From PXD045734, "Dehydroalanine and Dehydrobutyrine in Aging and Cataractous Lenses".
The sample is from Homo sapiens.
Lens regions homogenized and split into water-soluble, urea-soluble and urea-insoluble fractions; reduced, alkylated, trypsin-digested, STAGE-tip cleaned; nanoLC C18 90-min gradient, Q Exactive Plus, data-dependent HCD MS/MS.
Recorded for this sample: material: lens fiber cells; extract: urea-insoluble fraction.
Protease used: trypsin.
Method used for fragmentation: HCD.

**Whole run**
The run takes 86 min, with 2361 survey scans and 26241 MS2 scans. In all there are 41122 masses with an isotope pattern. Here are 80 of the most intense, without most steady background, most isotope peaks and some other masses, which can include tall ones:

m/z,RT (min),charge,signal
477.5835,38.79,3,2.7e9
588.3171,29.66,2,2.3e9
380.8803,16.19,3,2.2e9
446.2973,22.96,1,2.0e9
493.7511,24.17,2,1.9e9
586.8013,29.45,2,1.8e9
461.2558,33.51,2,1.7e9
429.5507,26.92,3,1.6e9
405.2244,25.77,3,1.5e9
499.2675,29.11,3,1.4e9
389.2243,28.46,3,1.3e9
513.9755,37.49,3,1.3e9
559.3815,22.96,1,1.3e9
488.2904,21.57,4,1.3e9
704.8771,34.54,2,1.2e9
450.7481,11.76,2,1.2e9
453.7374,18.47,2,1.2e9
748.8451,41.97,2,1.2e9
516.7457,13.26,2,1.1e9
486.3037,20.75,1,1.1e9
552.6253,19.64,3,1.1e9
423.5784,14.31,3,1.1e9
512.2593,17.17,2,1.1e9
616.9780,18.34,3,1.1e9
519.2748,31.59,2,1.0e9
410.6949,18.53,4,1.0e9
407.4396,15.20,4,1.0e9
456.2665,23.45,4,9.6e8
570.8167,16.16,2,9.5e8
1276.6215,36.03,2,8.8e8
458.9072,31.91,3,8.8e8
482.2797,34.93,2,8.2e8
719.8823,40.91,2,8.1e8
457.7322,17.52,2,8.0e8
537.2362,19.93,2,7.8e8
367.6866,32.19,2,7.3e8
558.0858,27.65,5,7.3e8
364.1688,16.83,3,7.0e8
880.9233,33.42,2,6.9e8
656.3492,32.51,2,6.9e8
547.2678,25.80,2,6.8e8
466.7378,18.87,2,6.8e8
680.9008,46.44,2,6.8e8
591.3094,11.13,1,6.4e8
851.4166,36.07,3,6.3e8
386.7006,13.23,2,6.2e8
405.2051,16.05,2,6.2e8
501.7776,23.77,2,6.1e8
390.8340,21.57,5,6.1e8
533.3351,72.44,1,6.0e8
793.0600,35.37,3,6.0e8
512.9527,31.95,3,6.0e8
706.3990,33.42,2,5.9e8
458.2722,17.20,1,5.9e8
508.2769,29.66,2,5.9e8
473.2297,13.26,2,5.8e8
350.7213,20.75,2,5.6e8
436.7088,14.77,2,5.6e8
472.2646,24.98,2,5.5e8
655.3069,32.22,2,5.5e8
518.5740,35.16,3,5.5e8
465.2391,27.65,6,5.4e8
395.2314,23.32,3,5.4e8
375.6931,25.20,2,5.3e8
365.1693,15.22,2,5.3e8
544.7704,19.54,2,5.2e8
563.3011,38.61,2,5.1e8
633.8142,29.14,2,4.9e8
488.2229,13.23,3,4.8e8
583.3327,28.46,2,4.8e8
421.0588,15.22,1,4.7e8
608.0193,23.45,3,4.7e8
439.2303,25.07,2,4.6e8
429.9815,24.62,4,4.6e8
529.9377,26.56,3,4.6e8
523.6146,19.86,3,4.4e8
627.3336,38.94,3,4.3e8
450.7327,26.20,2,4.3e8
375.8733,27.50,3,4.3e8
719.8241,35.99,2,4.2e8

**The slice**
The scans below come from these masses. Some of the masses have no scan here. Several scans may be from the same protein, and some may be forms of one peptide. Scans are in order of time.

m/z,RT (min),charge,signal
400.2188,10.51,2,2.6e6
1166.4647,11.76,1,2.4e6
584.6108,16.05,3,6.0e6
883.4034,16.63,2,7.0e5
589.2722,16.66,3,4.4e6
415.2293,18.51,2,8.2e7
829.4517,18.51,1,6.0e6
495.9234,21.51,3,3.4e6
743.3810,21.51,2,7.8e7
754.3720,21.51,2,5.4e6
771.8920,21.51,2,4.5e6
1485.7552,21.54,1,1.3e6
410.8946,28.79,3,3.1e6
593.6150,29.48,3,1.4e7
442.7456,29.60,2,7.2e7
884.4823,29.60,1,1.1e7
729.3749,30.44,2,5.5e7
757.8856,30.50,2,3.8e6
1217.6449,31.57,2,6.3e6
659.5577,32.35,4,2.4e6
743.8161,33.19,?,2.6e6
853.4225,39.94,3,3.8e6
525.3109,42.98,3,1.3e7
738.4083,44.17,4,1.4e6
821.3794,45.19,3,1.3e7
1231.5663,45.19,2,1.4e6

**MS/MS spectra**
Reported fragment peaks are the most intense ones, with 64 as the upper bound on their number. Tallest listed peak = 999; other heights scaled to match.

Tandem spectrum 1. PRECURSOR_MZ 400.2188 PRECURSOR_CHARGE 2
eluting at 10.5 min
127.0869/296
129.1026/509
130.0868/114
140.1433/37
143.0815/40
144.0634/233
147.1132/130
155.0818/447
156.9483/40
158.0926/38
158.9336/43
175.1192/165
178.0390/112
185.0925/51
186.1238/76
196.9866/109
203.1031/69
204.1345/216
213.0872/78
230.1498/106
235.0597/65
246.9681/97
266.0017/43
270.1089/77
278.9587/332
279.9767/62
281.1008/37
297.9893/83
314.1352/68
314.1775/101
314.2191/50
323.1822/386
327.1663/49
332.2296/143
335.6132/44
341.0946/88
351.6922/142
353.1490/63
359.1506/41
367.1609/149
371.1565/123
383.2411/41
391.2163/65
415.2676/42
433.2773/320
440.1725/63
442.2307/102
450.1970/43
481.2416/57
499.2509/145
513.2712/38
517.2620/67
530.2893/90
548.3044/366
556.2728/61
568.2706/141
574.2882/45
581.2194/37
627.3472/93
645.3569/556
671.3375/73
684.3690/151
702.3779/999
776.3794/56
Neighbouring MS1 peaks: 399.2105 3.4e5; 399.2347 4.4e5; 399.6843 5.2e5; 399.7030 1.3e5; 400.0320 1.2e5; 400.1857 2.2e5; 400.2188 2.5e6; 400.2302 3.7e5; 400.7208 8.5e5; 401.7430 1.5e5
Best match: PGPDTKGK
Match confidence: almost certain
Protein: Beta-crystallin B1 (CRYBB1, P53674)
Interpreted peaks:
a2	127.0869
y1-H2O	129.1026
y1-NH3	130.0868
y1	147.1132
b2	155.0818
int(PD-CO)	185.0925
y2-H2O	186.1238
y2	204.1345
int(PD)	213.0872
int(TK)	230.1498
int(GPD)	270.1089
int(PDT)	314.1352
y6-H2O 2+	314.1775
y3-H2O	314.2191
y6 2+	323.1822
b7 2+	327.1663
y3	332.2296
y7 2+	351.6922
b4	367.1609
int(GPDT)	371.1565
precursor-H2O 2+	391.2163
y4-H2O	415.2676
y4	433.2773
int(PDTK)	442.2307
b5-H2O	450.1970
int(PDTKG)	499.2509
y5-H2O	530.2893
y5	548.3044
y6-H2O	627.3472
y6	645.3569
y7-H2O	684.3690
y7	702.3779

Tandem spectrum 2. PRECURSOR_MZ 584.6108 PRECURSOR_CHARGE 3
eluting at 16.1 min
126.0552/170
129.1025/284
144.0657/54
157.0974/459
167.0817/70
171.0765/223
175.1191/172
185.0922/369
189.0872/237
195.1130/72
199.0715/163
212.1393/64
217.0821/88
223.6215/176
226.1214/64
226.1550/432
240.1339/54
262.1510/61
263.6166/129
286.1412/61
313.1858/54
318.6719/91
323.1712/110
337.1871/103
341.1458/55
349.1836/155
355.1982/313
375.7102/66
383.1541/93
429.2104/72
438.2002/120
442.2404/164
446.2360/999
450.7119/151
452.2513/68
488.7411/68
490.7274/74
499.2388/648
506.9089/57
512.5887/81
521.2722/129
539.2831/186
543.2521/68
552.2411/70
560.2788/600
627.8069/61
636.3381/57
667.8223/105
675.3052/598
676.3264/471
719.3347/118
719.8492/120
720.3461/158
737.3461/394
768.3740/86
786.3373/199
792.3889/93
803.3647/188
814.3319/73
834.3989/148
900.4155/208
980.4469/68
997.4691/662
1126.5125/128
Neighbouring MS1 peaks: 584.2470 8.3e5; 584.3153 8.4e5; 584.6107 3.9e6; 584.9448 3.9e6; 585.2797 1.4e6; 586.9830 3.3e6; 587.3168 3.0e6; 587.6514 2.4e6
Best match: ESPSPKEPPQDNPSSR
Match confidence: almost certain
Protein: Gap junction alpha-3 protein (GJA3, Q9Y6H8)
Interpreted peaks:
int(SP-CO)	157.0974
int(SP-H2O)	167.0817
y1	175.1191
int(SP)	185.0922
a2	189.0872
int(PP)	195.1130
b2-H2O	199.0715
b2	217.0821
y4 2+	223.6215
int(PK)	226.1550
y2	262.1510
a3	286.1412
int(SPK)	313.1858
int(PPQ)	323.1712
int(PKE-H2O)	337.1871
int(PQD)	341.1458
y3	349.1836
int(PKE)	355.1982
b4-H2O	383.1541
y4-NH3	429.2104
int(PPQD)	438.2002
y4	446.2360
y8 2+	450.7119
int(PKEP)	452.2513
y9-NH3 2+	490.7274
y9 2+	499.2388
y14 3+	512.5887
int(PSPKE)	539.2831
y5-NH3	543.2521
int(PPQDN)	552.2411
y5	560.2788
y11 2+	627.8069
int(PSPKEP)	636.3381
y12-NH3 2+	667.8223
y6	675.3052
y13 2+	719.8492
y13 2+ isotope	720.3461
b7-H2O	737.3461
y14 2+	768.3740
y7-NH3	786.3373
y7	803.3647
b8-H2O	834.3989
y8	900.4155
y9-NH3	980.4469
y9	997.4691
y10	1126.5125

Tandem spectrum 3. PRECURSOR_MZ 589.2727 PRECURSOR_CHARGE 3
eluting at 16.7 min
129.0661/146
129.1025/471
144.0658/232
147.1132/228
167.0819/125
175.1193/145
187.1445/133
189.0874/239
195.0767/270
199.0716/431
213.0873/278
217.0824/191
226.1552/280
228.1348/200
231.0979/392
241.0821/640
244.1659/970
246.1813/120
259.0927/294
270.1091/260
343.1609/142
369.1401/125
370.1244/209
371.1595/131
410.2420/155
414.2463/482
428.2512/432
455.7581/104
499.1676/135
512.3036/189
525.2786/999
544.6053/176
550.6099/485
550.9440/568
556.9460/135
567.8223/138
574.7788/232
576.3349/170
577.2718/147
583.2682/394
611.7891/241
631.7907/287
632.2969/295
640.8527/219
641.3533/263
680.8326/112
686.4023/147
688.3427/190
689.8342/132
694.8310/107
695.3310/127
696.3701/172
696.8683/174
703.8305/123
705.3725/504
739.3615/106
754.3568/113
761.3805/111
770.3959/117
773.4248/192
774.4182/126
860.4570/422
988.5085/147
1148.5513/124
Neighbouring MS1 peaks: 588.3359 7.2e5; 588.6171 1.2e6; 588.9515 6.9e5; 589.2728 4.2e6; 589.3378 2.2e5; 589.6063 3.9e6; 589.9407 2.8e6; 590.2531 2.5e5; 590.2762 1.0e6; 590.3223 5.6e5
Best match: EEEEQLKRES(ph)PSPK
Match confidence: highly likely
Could also be: EEEEQLKRESPS(ph)PK, less likely
Protein: Gap junction alpha-3 protein (GJA3, Q9Y6H8)
Interpreted peaks for the first candidate:
y1-H2O	129.1025
y1	147.1132
y2-H2O	226.1552
a2	231.0979
b2-H2O	241.0821
y2	244.1659
b2	259.0927
b3-H2O	370.1244
y4-H2O	410.2420
int(KRE)	414.2463
y4	428.2512
y8-H3PO4 2+	455.7581
b4-H2O	499.1676
y9-H3PO4 2+	512.3036
y10-H3PO4 2+	576.3349
precursor-H2O 3+	583.2682
y11-H3PO4 2+	640.8527
y11-H3PO4 2+ isotope	641.3533
y11-H2O 2+	680.8326
y11 2+	689.8342
y12-H3PO4 2+	705.3725
y12 2+	754.3568

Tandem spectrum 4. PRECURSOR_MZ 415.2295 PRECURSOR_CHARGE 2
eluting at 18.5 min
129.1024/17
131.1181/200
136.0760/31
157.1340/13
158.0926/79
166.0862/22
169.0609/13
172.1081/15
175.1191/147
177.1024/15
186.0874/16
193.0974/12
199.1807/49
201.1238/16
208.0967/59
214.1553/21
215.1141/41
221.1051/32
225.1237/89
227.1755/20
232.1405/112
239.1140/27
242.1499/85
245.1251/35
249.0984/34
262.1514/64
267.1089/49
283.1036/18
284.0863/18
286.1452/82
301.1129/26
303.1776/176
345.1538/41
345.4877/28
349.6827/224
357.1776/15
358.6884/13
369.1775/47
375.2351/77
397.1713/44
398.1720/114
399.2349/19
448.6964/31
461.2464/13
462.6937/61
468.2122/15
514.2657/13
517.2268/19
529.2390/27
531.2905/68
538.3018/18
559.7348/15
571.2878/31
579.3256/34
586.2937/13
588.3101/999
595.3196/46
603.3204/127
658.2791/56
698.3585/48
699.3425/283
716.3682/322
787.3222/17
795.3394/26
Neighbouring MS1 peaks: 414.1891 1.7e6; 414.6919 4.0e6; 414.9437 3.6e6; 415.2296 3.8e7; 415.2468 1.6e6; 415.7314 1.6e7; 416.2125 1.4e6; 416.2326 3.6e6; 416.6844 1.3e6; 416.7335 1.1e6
Best match: IQGDLAGR
Match confidence: almost certain
Protein: Junctional adhesion molecule C (JAM3, Q9BX67)
Interpreted peaks:
y1-NH3	158.0926
y1	175.1191
int(QG)	186.0874
a2	214.1553
y2-NH3	215.1141
b2-NH3	225.1237
y2	232.1405
b2	242.1499
y6-NH3 2+	286.1452
int(QGD)	301.1129
y3	303.1776
y7-H2O 2+	349.6827
int(GDLA)	357.1776
y7 2+	358.6884
b4-NH3	397.1713
y4-NH3	399.2349
y5-NH3	514.2657
y5	531.2905
y6-NH3	571.2878
y6	588.3101
y7-H2O	698.3585
y7-NH3	699.3425
y7	716.3682

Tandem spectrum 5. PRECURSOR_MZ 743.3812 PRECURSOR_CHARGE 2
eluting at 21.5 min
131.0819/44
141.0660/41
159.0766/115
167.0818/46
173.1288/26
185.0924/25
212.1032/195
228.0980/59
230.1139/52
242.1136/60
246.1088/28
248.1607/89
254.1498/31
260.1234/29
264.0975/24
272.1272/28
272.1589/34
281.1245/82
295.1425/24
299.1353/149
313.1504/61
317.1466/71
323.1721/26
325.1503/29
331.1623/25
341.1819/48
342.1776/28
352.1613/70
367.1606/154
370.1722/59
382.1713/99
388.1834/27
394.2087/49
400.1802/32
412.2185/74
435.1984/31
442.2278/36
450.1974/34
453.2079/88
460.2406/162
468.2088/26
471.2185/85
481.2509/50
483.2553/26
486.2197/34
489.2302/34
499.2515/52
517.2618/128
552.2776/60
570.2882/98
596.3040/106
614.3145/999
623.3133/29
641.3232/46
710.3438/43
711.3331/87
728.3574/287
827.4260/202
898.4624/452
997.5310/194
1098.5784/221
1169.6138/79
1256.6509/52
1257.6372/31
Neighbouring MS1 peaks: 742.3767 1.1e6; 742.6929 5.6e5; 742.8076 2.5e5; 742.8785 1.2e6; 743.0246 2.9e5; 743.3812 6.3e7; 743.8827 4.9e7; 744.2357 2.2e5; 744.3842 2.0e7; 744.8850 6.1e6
Best match: ASASATVAVNPGPDTK
Match confidence: almost certain
Protein: Beta-crystallin B1 (CRYBB1, P53674)
Interpreted peaks:
a2	131.0819
b2-H2O	141.0660
b2	159.0766
b3-H2O	212.1032
int(SAS-H2O)	228.0980
b3	230.1139
int(SAT-H2O)	242.1136
int(SAS)	246.1088
y2	248.1607
int(ATV-H2O)	254.1498
int(SAT)	260.1234
int(ATV)	272.1589
b4-H2O	299.1353
b4	317.1466
int(ASAT)	331.1623
int(PGPD)	367.1606
b5-H2O	370.1722
b5	388.1834
y4-H2O	442.2278
y4	460.2406
int(PGPDT)	468.2088
b6-H2O	471.2185
b6	489.2302
y5-H2O	499.2515
y5	517.2618
b7-H2O	570.2882
y6-H2O	596.3040
y6	614.3145
b8-H2O	641.3232
y7-H2O	710.3438
y7-NH3	711.3331
y7	728.3574
y8	827.4260
y9	898.4624
y10	997.5310
y11	1098.5784
y12	1169.6138
y13	1256.6509

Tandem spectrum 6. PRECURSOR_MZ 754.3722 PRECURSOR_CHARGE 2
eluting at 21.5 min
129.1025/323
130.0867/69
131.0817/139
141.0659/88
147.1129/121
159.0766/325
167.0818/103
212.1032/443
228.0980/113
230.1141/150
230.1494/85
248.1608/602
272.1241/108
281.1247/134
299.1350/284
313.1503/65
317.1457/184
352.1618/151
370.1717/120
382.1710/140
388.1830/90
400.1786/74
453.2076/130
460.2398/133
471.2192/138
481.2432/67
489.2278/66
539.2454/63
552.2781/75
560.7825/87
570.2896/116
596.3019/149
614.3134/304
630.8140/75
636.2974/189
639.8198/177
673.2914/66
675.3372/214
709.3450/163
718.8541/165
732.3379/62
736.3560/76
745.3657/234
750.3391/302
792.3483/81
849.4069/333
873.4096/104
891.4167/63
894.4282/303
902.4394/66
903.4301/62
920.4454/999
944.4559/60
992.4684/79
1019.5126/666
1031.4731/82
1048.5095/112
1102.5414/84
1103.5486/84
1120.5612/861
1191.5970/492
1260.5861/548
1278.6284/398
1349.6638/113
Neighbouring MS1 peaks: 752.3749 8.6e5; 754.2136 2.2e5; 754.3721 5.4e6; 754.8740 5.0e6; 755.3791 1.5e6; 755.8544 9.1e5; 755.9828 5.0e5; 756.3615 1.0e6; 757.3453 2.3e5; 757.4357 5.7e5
Best match: no reliable match

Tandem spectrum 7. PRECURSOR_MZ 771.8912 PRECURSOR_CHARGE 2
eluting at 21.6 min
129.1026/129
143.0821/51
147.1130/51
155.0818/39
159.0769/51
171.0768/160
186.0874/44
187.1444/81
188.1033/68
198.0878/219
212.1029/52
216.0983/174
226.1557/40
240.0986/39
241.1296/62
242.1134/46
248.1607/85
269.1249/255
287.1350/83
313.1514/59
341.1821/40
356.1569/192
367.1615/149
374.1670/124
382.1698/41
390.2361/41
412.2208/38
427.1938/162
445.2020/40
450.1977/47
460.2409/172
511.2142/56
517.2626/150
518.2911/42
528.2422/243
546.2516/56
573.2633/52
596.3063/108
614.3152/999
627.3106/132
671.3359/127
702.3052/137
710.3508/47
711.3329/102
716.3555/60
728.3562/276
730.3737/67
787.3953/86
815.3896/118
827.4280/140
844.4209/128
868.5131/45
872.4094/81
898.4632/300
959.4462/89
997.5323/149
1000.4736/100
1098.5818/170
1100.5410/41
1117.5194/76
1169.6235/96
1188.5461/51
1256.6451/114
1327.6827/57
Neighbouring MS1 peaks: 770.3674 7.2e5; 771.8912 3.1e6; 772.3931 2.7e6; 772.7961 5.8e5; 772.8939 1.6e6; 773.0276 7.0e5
Relative to scan 5, this peptide measures about 57.02 Da heavier. Recurring here: scan 5's y6, y7, y8, y9, y10, y11, y12 and y13. Shifted by that mass: scan 5's b2 to 216.0983, b3 to 287.1350, b4 to 374.1670, b5 to 445.2020, b6 to 546.2516.
Best match: (cam)-ASASATVAVNPGPDTK
Match confidence: more likely than not
Protein: Beta-crystallin B1 (CRYBB1, P53674), if the peptide is right
Interpreted peaks:
y1-H2O	129.1026
y1	147.1130
int(PG)	155.0818
int(SA)	159.0769
a2	188.1033
b2-H2O	198.0878
int(NP)	212.1029
b2	216.0983
y2	248.1607
b3-H2O	269.1249
b3	287.1350
b4-H2O	356.1569
int(PGPD)	367.1615
b4	374.1670
b5-H2O	427.1938
b5	445.2020
y4	460.2409
y5	517.2626
b6-H2O	528.2422
b6	546.2516
y6-H2O	596.3063
y6	614.3152
b7-H2O	627.3106
y7-H2O	710.3508
y7-NH3	711.3329
b8	716.3555
y7	728.3562
y8	827.4280
y9	898.4632
y10	997.5323
y11	1098.5818
y12	1169.6235
y13	1256.6451
y14	1327.6827

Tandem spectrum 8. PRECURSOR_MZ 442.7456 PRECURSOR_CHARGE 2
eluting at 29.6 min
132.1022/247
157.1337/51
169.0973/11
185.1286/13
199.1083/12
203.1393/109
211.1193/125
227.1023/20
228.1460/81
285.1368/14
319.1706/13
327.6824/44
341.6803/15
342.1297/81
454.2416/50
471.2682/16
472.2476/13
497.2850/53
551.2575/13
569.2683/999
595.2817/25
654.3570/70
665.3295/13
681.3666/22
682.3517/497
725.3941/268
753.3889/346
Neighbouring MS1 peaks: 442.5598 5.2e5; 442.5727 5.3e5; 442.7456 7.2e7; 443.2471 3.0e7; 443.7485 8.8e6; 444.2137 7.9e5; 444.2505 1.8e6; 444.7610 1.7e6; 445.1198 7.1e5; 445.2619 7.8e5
Best match: ARPEDLAI
Match confidence: almost certain
Protein: Gap junction alpha-3 protein (GJA3, Q9Y6H8)
Interpreted peaks:
y1	132.1022
y2-H2O	185.1286
int(PE-CO)	199.1083
y2	203.1393
b2-NH3	211.1193
int(PE)	227.1023
b2	228.1460
b5 2+	285.1368
b6 2+	341.6803
int(PED)	342.1297
b4	454.2416
b5-H2O	551.2575
b5	569.2683
a6	654.3570
b6-NH3	665.3295
b6	682.3517
a7	725.3941
b7	753.3889

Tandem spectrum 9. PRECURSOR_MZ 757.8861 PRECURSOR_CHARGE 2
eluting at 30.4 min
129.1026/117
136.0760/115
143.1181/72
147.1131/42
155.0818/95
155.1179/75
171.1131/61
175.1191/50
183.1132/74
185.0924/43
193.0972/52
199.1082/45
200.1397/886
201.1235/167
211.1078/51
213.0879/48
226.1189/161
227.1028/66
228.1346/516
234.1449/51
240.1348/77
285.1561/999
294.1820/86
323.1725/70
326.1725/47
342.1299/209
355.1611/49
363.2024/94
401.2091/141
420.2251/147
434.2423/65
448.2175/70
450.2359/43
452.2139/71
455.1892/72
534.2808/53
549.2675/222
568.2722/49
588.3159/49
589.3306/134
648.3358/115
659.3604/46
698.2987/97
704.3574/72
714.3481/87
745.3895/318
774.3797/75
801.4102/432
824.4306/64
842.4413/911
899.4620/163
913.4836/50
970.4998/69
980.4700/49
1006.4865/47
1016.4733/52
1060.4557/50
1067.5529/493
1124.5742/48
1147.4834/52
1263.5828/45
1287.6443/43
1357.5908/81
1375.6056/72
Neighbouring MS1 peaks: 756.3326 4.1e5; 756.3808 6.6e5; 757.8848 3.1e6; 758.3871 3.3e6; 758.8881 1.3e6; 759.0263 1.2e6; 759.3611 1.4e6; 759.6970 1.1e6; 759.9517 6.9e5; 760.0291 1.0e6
Best match: (cam)-AVGYPGAPPPAADFK
Match confidence: more likely than not
Protein: Gap junction alpha-3 protein (GJA3, Q9Y6H8), if the peptide is right
Interpreted peaks:
y1-H2O	129.1026
immonium Y	136.0760
y1	147.1131
int(PG)	155.0818
a2	200.1397
int(PGA)	226.1189
b2	228.1346
int(PAA)	240.1348
b3	285.1561
y2	294.1820
int(PGAP)	323.1725
int(PAAD)	355.1611
int(APPP)	363.2024
a4	420.2251
int(PPPAA)	434.2423
b4	448.2175
int(PPAAD)	452.2139
y11 2+	534.2808
int(PPPAAD)	549.2675
y6	648.3358
y7	745.3895
y8-H2O	824.4306
y8	842.4413
y9	913.4836
y10	970.4998
y11	1067.5529
y13	1287.6443

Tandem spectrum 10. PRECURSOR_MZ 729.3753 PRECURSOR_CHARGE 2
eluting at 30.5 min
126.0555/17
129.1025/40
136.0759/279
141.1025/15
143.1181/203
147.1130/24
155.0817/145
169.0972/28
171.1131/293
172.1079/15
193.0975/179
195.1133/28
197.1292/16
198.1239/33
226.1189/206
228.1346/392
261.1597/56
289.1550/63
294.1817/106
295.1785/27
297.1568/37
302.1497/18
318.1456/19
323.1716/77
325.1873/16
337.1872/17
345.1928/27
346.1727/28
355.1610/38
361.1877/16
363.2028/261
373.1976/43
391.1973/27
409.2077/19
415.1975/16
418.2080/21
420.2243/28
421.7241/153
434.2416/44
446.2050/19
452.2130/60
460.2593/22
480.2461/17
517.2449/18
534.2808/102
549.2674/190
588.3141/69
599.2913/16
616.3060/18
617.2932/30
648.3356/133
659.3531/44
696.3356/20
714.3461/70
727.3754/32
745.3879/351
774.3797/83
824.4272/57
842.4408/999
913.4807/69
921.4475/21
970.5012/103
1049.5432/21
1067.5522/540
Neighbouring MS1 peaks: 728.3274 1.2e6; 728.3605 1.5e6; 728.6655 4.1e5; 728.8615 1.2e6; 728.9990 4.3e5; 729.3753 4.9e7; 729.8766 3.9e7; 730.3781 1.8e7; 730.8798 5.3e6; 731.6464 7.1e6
Best match: AVGYPGAPPPAADFK
Match confidence: almost certain
Protein: Gap junction alpha-3 protein (GJA3, Q9Y6H8)
Interpreted peaks:
y1-H2O	129.1025
immonium Y	136.0759
int(AP-CO)	141.1025
a2	143.1181
y1	147.1130
int(PG)	155.0817
int(AP)	169.0972
b2	171.1131
int(PP)	195.1133
int(PGA)	226.1189
b3	228.1346
y2	294.1817
int(GYP)	318.1456
int(PGAP)	323.1716
int(PPAA)	337.1872
int(PAAD)	355.1610
a4	363.2028
y7 2+	373.1976
b4	391.1973
y3	409.2077
int(PGAPP)	420.2243
y8 2+	421.7241
int(PPPAA)	434.2416
int(PPAAD)	452.2130
y4	480.2461
y11 2+	534.2808
int(PPPAAD)	549.2674
a7	588.3141
b7	616.3060
y6	648.3356
y7-H2O	727.3754
y7	745.3879
y8-H2O	824.4272
y8	842.4408
y9	913.4807
y10	970.5012
b12	1049.5432
y11	1067.5522

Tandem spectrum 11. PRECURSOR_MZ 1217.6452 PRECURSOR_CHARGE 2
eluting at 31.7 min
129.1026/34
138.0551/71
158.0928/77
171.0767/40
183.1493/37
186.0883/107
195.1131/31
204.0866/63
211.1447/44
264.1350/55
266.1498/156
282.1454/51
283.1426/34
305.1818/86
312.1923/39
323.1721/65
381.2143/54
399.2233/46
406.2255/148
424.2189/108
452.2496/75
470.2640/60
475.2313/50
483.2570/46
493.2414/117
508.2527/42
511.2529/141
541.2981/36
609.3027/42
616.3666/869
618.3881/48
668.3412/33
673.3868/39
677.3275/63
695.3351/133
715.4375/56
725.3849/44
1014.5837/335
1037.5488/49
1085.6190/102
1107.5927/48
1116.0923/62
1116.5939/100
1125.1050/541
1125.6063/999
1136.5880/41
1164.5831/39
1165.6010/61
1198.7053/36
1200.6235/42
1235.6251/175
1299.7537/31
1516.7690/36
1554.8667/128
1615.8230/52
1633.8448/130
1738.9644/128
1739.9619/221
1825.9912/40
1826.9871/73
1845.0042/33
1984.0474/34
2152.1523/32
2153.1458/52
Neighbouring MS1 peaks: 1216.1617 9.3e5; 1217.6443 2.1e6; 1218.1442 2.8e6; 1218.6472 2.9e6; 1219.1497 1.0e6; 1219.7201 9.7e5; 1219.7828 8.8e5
Best match: (cam)-GAPPAGTSPSPGTTLAPTTVPITSAK
Match confidence: more likely than not
Protein: Beta-crystallin B1 (CRYBB1, P53674), if the peptide is right
Interpreted peaks:
y1-H2O	129.1026
a2	158.0928
int(PI-CO)	183.1493
b2	186.0883
int(PP)	195.1131
int(PI)	211.1447
int(PSP-H2O)	264.1350
int(APP)	266.1498
int(PSP)	282.1454
b3	283.1426
y3	305.1818
int(PIT)	312.1923
int(PPAG)	323.1721
int(PTTV)	399.2233
y4	406.2255
int(PPAGT)	424.2189
int(PGTTL)	470.2640
b6	508.2527
int(PPAGTS)	511.2529
int(PGTTLA)	541.2981
b7	609.3027
y6	616.3666
y7	715.4375
y10	1014.5837
y11	1085.6190
y24-H2O 2+	1116.0923
y24-NH3 2+	1116.5939
y24 2+	1125.1050
y24 2+ isotope	1125.6063
y12	1198.7053
y13	1299.7537
y16	1554.8667
y18	1738.9644
y18 isotope	1739.9619
y19	1825.9912
y19 isotope	1826.9871
y21	1984.0474
y23	2152.1523
y23 isotope	2153.1458

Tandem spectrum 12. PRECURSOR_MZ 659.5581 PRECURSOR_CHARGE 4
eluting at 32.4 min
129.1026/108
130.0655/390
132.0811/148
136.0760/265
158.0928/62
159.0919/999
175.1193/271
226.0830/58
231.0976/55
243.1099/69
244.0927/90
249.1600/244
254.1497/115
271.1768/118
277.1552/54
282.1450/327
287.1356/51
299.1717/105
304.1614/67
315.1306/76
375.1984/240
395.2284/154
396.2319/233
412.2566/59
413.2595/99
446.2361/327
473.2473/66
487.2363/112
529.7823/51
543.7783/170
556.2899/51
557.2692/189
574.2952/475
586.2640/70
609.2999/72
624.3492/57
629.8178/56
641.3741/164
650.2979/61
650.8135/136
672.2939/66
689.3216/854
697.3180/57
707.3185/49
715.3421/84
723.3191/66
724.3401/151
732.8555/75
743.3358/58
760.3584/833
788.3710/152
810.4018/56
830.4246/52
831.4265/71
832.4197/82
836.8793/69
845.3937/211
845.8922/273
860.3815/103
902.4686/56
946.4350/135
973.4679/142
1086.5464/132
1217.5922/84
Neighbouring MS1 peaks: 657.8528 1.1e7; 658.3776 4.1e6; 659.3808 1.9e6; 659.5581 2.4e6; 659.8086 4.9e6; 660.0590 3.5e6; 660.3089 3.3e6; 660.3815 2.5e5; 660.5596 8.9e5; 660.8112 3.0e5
Best match: LYN(deam)GHHHLLMTEQNWAN(deam)QAAER
Match confidence: highly likely
Protein: Gap junction alpha-3 protein (GJA3, Q9Y6H8)
Interpreted peaks:
immonium Y	136.0760
y1-NH3	158.0928
immonium W	159.0919
y1	175.1193
int(TE)	231.0976
int(QN)	243.1099
int(N(deam)Q)	244.0927
a2	249.1600
b2	277.1552
y2-NH3	287.1356
y2	304.1614
int(AN(deam)Q)	315.1306
y3	375.1984
y4	446.2361
b8 2+	487.2363
b9 2+	543.7783
y5-H2O	556.2899
y5-NH3	557.2692
y5	574.2952
b5	586.2640
b10 2+	609.2999
b11-H2O 2+	650.8135
y6-NH3	672.2939
y6	689.3216
b12-H2O 2+	715.3421
b6	723.3191
b12 2+	724.3401
y7-NH3	743.3358
y7	760.3584
b13 2+	788.3710
b14-NH3 2+	836.8793
b14 2+	845.3937
b14 2+ isotope	845.8922
b7	860.3815
y8	946.4350
b8	973.4679
b9	1086.5464
b10	1217.5922

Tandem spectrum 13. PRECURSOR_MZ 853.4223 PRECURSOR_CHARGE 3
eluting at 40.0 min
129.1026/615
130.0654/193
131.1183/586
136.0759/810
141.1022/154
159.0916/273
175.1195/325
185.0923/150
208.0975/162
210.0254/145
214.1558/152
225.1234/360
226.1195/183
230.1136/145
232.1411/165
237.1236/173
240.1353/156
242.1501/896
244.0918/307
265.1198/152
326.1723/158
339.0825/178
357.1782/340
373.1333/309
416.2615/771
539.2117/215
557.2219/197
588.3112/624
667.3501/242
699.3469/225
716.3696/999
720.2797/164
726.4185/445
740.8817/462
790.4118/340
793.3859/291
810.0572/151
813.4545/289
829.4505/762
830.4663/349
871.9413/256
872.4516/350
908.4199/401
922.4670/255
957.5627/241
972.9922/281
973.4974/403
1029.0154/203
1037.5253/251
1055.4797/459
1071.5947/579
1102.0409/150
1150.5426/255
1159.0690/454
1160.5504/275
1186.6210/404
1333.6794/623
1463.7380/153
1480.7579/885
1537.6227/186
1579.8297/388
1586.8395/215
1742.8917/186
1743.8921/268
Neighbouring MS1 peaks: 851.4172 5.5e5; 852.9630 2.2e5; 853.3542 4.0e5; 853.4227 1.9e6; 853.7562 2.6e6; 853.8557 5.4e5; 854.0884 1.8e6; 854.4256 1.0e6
Relative to scan 4, this peptide measures about 1728.80 Da heavier. Shared peaks include that scan's b2, y1, y2, y6 and y7.
Best match: IQDEQTTYVFFDNKIQGDLAGR
Match confidence: almost certain
Protein: Junctional adhesion molecule C (JAM3, Q9BX67)
Interpreted peaks:
immonium Y	136.0759
y1	175.1195
a2	214.1558
b2-NH3	225.1234
int(QT)	230.1136
y2	232.1411
int(TY-CO)	237.1236
b2	242.1501
int(QD)	244.0918
int(TY)	265.1198
b3	357.1782
int(QDE)	373.1333
y4	416.2615
y6	588.3112
y12 2+	667.3501
y7-NH3	699.3469
y7	716.3696
y13 2+	740.8817
y14 2+	790.4118
y8	829.4505
y15 2+	871.9413
y16 2+	922.4670
y17 2+	972.9922
y17 2+ isotope	973.4974
y10	1071.5947
y20-NH3 2+	1150.5426
y20 2+	1159.0690
y11	1186.6210
y12	1333.6794
y13-NH3	1463.7380
y13	1480.7579
y14	1579.8297
y15	1742.8917
y15 isotope	1743.8921

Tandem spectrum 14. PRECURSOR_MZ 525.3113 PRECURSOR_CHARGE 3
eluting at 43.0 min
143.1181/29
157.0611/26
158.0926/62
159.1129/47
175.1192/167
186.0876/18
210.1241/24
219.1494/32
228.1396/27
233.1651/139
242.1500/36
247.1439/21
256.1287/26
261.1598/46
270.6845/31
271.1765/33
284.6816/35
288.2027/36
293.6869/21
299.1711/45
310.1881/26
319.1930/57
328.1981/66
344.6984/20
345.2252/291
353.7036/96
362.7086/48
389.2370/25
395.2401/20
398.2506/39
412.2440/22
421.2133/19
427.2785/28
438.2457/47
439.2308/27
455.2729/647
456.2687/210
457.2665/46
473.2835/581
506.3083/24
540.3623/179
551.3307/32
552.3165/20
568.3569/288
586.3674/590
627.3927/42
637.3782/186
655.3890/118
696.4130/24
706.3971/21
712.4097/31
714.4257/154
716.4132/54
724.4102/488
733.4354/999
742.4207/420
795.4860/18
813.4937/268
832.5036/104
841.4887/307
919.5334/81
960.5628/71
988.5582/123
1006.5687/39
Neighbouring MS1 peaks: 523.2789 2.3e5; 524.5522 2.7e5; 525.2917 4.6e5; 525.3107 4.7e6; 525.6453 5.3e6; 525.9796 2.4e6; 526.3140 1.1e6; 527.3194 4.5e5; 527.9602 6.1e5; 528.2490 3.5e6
Best match: no peptide assigned

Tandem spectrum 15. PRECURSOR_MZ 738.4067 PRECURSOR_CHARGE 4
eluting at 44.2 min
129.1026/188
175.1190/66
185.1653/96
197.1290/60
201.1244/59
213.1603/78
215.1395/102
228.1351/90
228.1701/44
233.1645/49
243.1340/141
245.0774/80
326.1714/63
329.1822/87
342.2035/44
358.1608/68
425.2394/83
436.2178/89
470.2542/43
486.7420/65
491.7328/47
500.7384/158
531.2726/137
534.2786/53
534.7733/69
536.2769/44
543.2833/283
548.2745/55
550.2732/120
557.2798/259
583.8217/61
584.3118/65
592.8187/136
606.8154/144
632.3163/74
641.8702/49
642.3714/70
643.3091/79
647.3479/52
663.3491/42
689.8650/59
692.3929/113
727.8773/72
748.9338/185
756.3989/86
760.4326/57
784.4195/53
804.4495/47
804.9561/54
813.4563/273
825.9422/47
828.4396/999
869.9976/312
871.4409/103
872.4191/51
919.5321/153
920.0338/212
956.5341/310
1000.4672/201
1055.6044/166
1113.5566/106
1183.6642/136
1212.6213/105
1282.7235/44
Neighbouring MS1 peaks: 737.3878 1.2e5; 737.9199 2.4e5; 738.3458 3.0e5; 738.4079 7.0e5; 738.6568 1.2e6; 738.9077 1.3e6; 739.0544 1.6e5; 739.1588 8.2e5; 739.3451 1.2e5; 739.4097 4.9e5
Best match: NDRKEIDEIVIELTVQVKPVTPVC(cam)R
Match confidence: almost certain
Protein: Junctional adhesion molecule C (JAM3, Q9BX67)
Interpreted peaks:
y1	175.1190
int(IV-CO)	185.1653
int(PV)	197.1290
int(TV)	201.1244
int(IV)	213.1603
int(LT)	215.1395
int(VQ)	228.1351
int(VK)	228.1701
int(EI)	243.1340
int(DE)	245.0774
int(TVQ)	329.1822
int(EIV)	342.2035
int(EID)	358.1608
b7 2+	436.2178
y8-NH3 2+	470.2542
b8-H2O 2+	491.7328
b8 2+	500.7384
y4	531.2726
b9-H2O 2+	548.2745
b9 2+	557.2798
y10-NH3 2+	583.8217
b10 2+	606.8154
y5	632.3163
y11 2+	641.8702
y11 2+ isotope	642.3714
y12 2+	692.3929
b12 2+	727.8773
y13 2+	748.9338
b6	756.3989
b13 2+	784.4195
y14-H2O 2+	804.4495
y14-H2O 2+ isotope	804.9561
y14 2+	813.4563
b14-H2O 2+	825.9422
y7	828.4396
y15 2+	869.9976
y16 2+	919.5321
y16 2+ isotope	920.0338
y8	956.5341
b8	1000.4672
y9	1055.6044
b9	1113.5566
y10	1183.6642
b10	1212.6213
y11	1282.7235

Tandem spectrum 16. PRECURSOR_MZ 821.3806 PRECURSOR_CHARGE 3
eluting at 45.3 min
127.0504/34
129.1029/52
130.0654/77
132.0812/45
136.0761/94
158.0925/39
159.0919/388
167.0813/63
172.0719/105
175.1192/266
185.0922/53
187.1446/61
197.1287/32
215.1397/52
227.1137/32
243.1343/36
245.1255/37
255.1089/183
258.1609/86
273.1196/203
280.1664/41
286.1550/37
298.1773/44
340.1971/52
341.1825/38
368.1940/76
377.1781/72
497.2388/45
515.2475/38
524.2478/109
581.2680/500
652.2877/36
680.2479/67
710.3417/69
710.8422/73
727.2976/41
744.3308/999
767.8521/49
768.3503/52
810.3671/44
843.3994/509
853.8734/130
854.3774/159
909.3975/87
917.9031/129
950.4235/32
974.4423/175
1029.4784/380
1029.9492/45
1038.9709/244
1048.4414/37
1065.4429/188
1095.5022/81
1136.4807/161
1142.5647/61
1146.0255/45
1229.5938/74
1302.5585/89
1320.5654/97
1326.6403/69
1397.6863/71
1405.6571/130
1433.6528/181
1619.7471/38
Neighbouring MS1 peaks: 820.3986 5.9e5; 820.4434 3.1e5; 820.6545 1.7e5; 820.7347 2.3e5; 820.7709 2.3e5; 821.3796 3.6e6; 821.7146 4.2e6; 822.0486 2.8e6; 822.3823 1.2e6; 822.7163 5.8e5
Best match: GNTIEIQGDDAPSLWVYGFSDR with a sodium ion in place of a proton (+21.982 Da) (unlocalised)
Match confidence: highly likely
Protein: Beta-crystallin B1 (CRYBB1, P53674)
Interpreted peaks:
immonium Y	136.0761
y1-NH3	158.0925
immonium W	159.0919
int(PS-H2O)	167.0813
b2	172.0719
y1	175.1192
int(PS)	185.0922
int(TI-CO)	187.1446
int(TI-H2O)	197.1287
int(TI)	215.1397
int(IE)	243.1343
a3	245.1255
b3-H2O	255.1089
int(WV-CO)	258.1609
b3	273.1196
int(PSL-H2O)	280.1664
int(WV)	286.1550
int(PSL)	298.1773
b4-H2O	368.1940
y3	377.1781
b5-H2O	497.2388
b5	515.2475
y4	524.2478
y5	581.2680
y6-NH3	727.2976
y6	744.3308
y13 2+	767.8521
y13 2+ isotope	768.3503
y7	843.3994
y15 2+	853.8734
y15 2+ isotope	854.3774
y16-NH3 2+	909.3975
y16 2+	917.9031
y17 2+	974.4423
y8	1029.4784
y18 2+	1038.9709
b10	1065.4429
y19 2+	1095.5022
b11	1136.4807
y9	1142.5647
y20 2+	1146.0255
y10	1229.5938
b13-H2O	1302.5585
b13	1320.5654
y11	1326.6403
y12	1397.6863
a14	1405.6571
b14	1433.6528
b15	1619.7471

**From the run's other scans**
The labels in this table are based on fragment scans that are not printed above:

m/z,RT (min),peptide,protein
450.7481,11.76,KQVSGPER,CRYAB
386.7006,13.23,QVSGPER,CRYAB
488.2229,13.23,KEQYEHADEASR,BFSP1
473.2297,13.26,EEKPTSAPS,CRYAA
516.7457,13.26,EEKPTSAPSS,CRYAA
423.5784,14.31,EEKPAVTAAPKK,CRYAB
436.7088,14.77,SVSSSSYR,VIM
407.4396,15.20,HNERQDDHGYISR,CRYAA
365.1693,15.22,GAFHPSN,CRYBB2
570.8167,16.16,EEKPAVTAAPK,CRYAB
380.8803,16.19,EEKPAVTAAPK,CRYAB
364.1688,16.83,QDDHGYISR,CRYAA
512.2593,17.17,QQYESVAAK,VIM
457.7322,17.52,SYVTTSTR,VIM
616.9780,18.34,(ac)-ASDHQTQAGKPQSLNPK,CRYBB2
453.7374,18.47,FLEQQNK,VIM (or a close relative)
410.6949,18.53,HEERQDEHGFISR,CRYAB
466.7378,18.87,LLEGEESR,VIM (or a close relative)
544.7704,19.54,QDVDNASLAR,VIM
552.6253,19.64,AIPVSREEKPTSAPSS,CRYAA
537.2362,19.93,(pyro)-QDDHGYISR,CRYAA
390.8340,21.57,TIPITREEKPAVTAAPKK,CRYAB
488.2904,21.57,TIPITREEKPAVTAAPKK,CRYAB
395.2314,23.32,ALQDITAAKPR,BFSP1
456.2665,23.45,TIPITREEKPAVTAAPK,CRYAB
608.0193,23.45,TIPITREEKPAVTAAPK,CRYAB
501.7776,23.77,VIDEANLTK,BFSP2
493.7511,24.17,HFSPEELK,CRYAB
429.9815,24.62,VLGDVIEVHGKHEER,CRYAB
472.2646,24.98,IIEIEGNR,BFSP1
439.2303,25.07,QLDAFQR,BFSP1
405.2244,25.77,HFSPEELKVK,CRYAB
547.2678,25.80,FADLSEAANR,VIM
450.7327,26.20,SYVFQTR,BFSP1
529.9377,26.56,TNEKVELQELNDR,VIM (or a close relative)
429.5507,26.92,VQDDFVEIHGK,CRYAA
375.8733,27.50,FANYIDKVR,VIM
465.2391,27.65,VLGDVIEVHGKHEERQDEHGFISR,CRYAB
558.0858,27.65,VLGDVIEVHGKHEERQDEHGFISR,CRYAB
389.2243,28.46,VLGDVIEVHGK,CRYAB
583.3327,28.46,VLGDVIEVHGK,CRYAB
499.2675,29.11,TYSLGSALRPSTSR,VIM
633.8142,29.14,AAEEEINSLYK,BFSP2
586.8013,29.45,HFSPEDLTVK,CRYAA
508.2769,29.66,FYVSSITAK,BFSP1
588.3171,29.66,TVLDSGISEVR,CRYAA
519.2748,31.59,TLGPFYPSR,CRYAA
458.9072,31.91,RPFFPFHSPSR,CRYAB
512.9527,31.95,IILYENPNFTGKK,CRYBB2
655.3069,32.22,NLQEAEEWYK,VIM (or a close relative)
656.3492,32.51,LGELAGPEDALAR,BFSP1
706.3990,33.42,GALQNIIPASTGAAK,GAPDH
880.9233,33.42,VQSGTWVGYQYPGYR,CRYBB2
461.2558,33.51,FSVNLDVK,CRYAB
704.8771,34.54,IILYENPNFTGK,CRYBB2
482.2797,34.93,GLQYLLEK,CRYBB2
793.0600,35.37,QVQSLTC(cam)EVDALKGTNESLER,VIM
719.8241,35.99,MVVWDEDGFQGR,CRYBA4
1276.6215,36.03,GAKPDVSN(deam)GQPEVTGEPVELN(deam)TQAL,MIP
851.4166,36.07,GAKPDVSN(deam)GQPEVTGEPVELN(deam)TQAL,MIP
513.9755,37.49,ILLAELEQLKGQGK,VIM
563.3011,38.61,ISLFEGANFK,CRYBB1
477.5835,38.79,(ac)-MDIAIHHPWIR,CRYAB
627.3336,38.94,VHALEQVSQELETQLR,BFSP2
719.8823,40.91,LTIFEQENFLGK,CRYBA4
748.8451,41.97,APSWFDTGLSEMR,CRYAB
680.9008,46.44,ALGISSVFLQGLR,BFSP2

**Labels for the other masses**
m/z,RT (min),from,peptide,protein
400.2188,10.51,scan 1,PGPDTKGK,CRYBB1
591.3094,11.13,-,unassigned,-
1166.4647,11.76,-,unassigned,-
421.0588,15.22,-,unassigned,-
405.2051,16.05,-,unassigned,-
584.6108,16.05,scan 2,ESPSPKEPPQDNPSSR,GJA3
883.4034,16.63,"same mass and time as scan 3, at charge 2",EEEEQLKRES(ph)PSPK (site uncertain),GJA3
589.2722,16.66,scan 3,EEEEQLKRES(ph)PSPK (site uncertain),GJA3
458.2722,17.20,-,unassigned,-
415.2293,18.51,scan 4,IQGDLAGR,JAM3
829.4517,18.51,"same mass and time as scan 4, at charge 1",IQGDLAGR,JAM3
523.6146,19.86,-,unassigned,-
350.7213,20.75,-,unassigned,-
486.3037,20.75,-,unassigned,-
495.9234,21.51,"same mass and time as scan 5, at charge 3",ASASATVAVNPGPDTK,CRYBB1
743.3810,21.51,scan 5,ASASATVAVNPGPDTK,CRYBB1
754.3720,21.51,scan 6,unassigned,-
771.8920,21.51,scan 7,(cam)-ASASATVAVNPGPDTK (uncertain),"CRYBB1, if the peptide is right"
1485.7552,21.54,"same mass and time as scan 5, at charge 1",ASASATVAVNPGPDTK,CRYBB1
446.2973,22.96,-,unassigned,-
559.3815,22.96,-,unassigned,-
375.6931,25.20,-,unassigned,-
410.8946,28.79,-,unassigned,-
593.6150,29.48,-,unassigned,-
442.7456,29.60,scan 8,ARPEDLAI,GJA3
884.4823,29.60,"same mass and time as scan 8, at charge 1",ARPEDLAI,GJA3
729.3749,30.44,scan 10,AVGYPGAPPPAADFK,GJA3
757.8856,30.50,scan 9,(cam)-AVGYPGAPPPAADFK (uncertain),"GJA3, if the peptide is right"
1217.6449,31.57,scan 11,(cam)-GAPPAGTSPSPGTTLAPTTVPITSAK (uncertain),"CRYBB1, if the peptide is right"
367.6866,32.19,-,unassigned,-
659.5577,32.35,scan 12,LYN(deam)GHHHLLMTEQNWAN(deam)QAAER,GJA3
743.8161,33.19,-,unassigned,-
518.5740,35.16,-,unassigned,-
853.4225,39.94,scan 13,IQDEQTTYVFFDNKIQGDLAGR,JAM3
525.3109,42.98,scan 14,unassigned,-
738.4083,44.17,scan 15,NDRKEIDEIVIELTVQVKPVTPVC(cam)R,JAM3
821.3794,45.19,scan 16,"GNTIEIQGDDAPSLWVYGFSDR plus a sodium ion in place of a proton (+21.982 Da), site not determined",CRYBB1
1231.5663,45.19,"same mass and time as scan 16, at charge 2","GNTIEIQGDDAPSLWVYGFSDR, carrying a sodium ion in place of a proton (+21.982 Da) at an undetermined site",CRYBB1
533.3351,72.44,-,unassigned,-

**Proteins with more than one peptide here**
- Scans 1, 5 and 16: 3 peptides of Beta-crystallin B1 (CRYBB1, P53674). These scans cover residues 7-24 and 161-182 of its 252 residues. Scans 7 and 11 may belong here too.
- Scans 2, 3, 8, 10 and 12: 5 peptides of Gap junction alpha-3 protein (GJA3, Q9Y6H8). These scans cover residues 110-133, 284-298, 314-335 and 428-435 of its 435 residues. Scan 9 may belong here too.
- Scans 4, 13 and 15: 3 peptides of Junctional adhesion molecule C (JAM3, Q9BX67). These scans cover residues 70-91 and 121-145 of its 310 residues.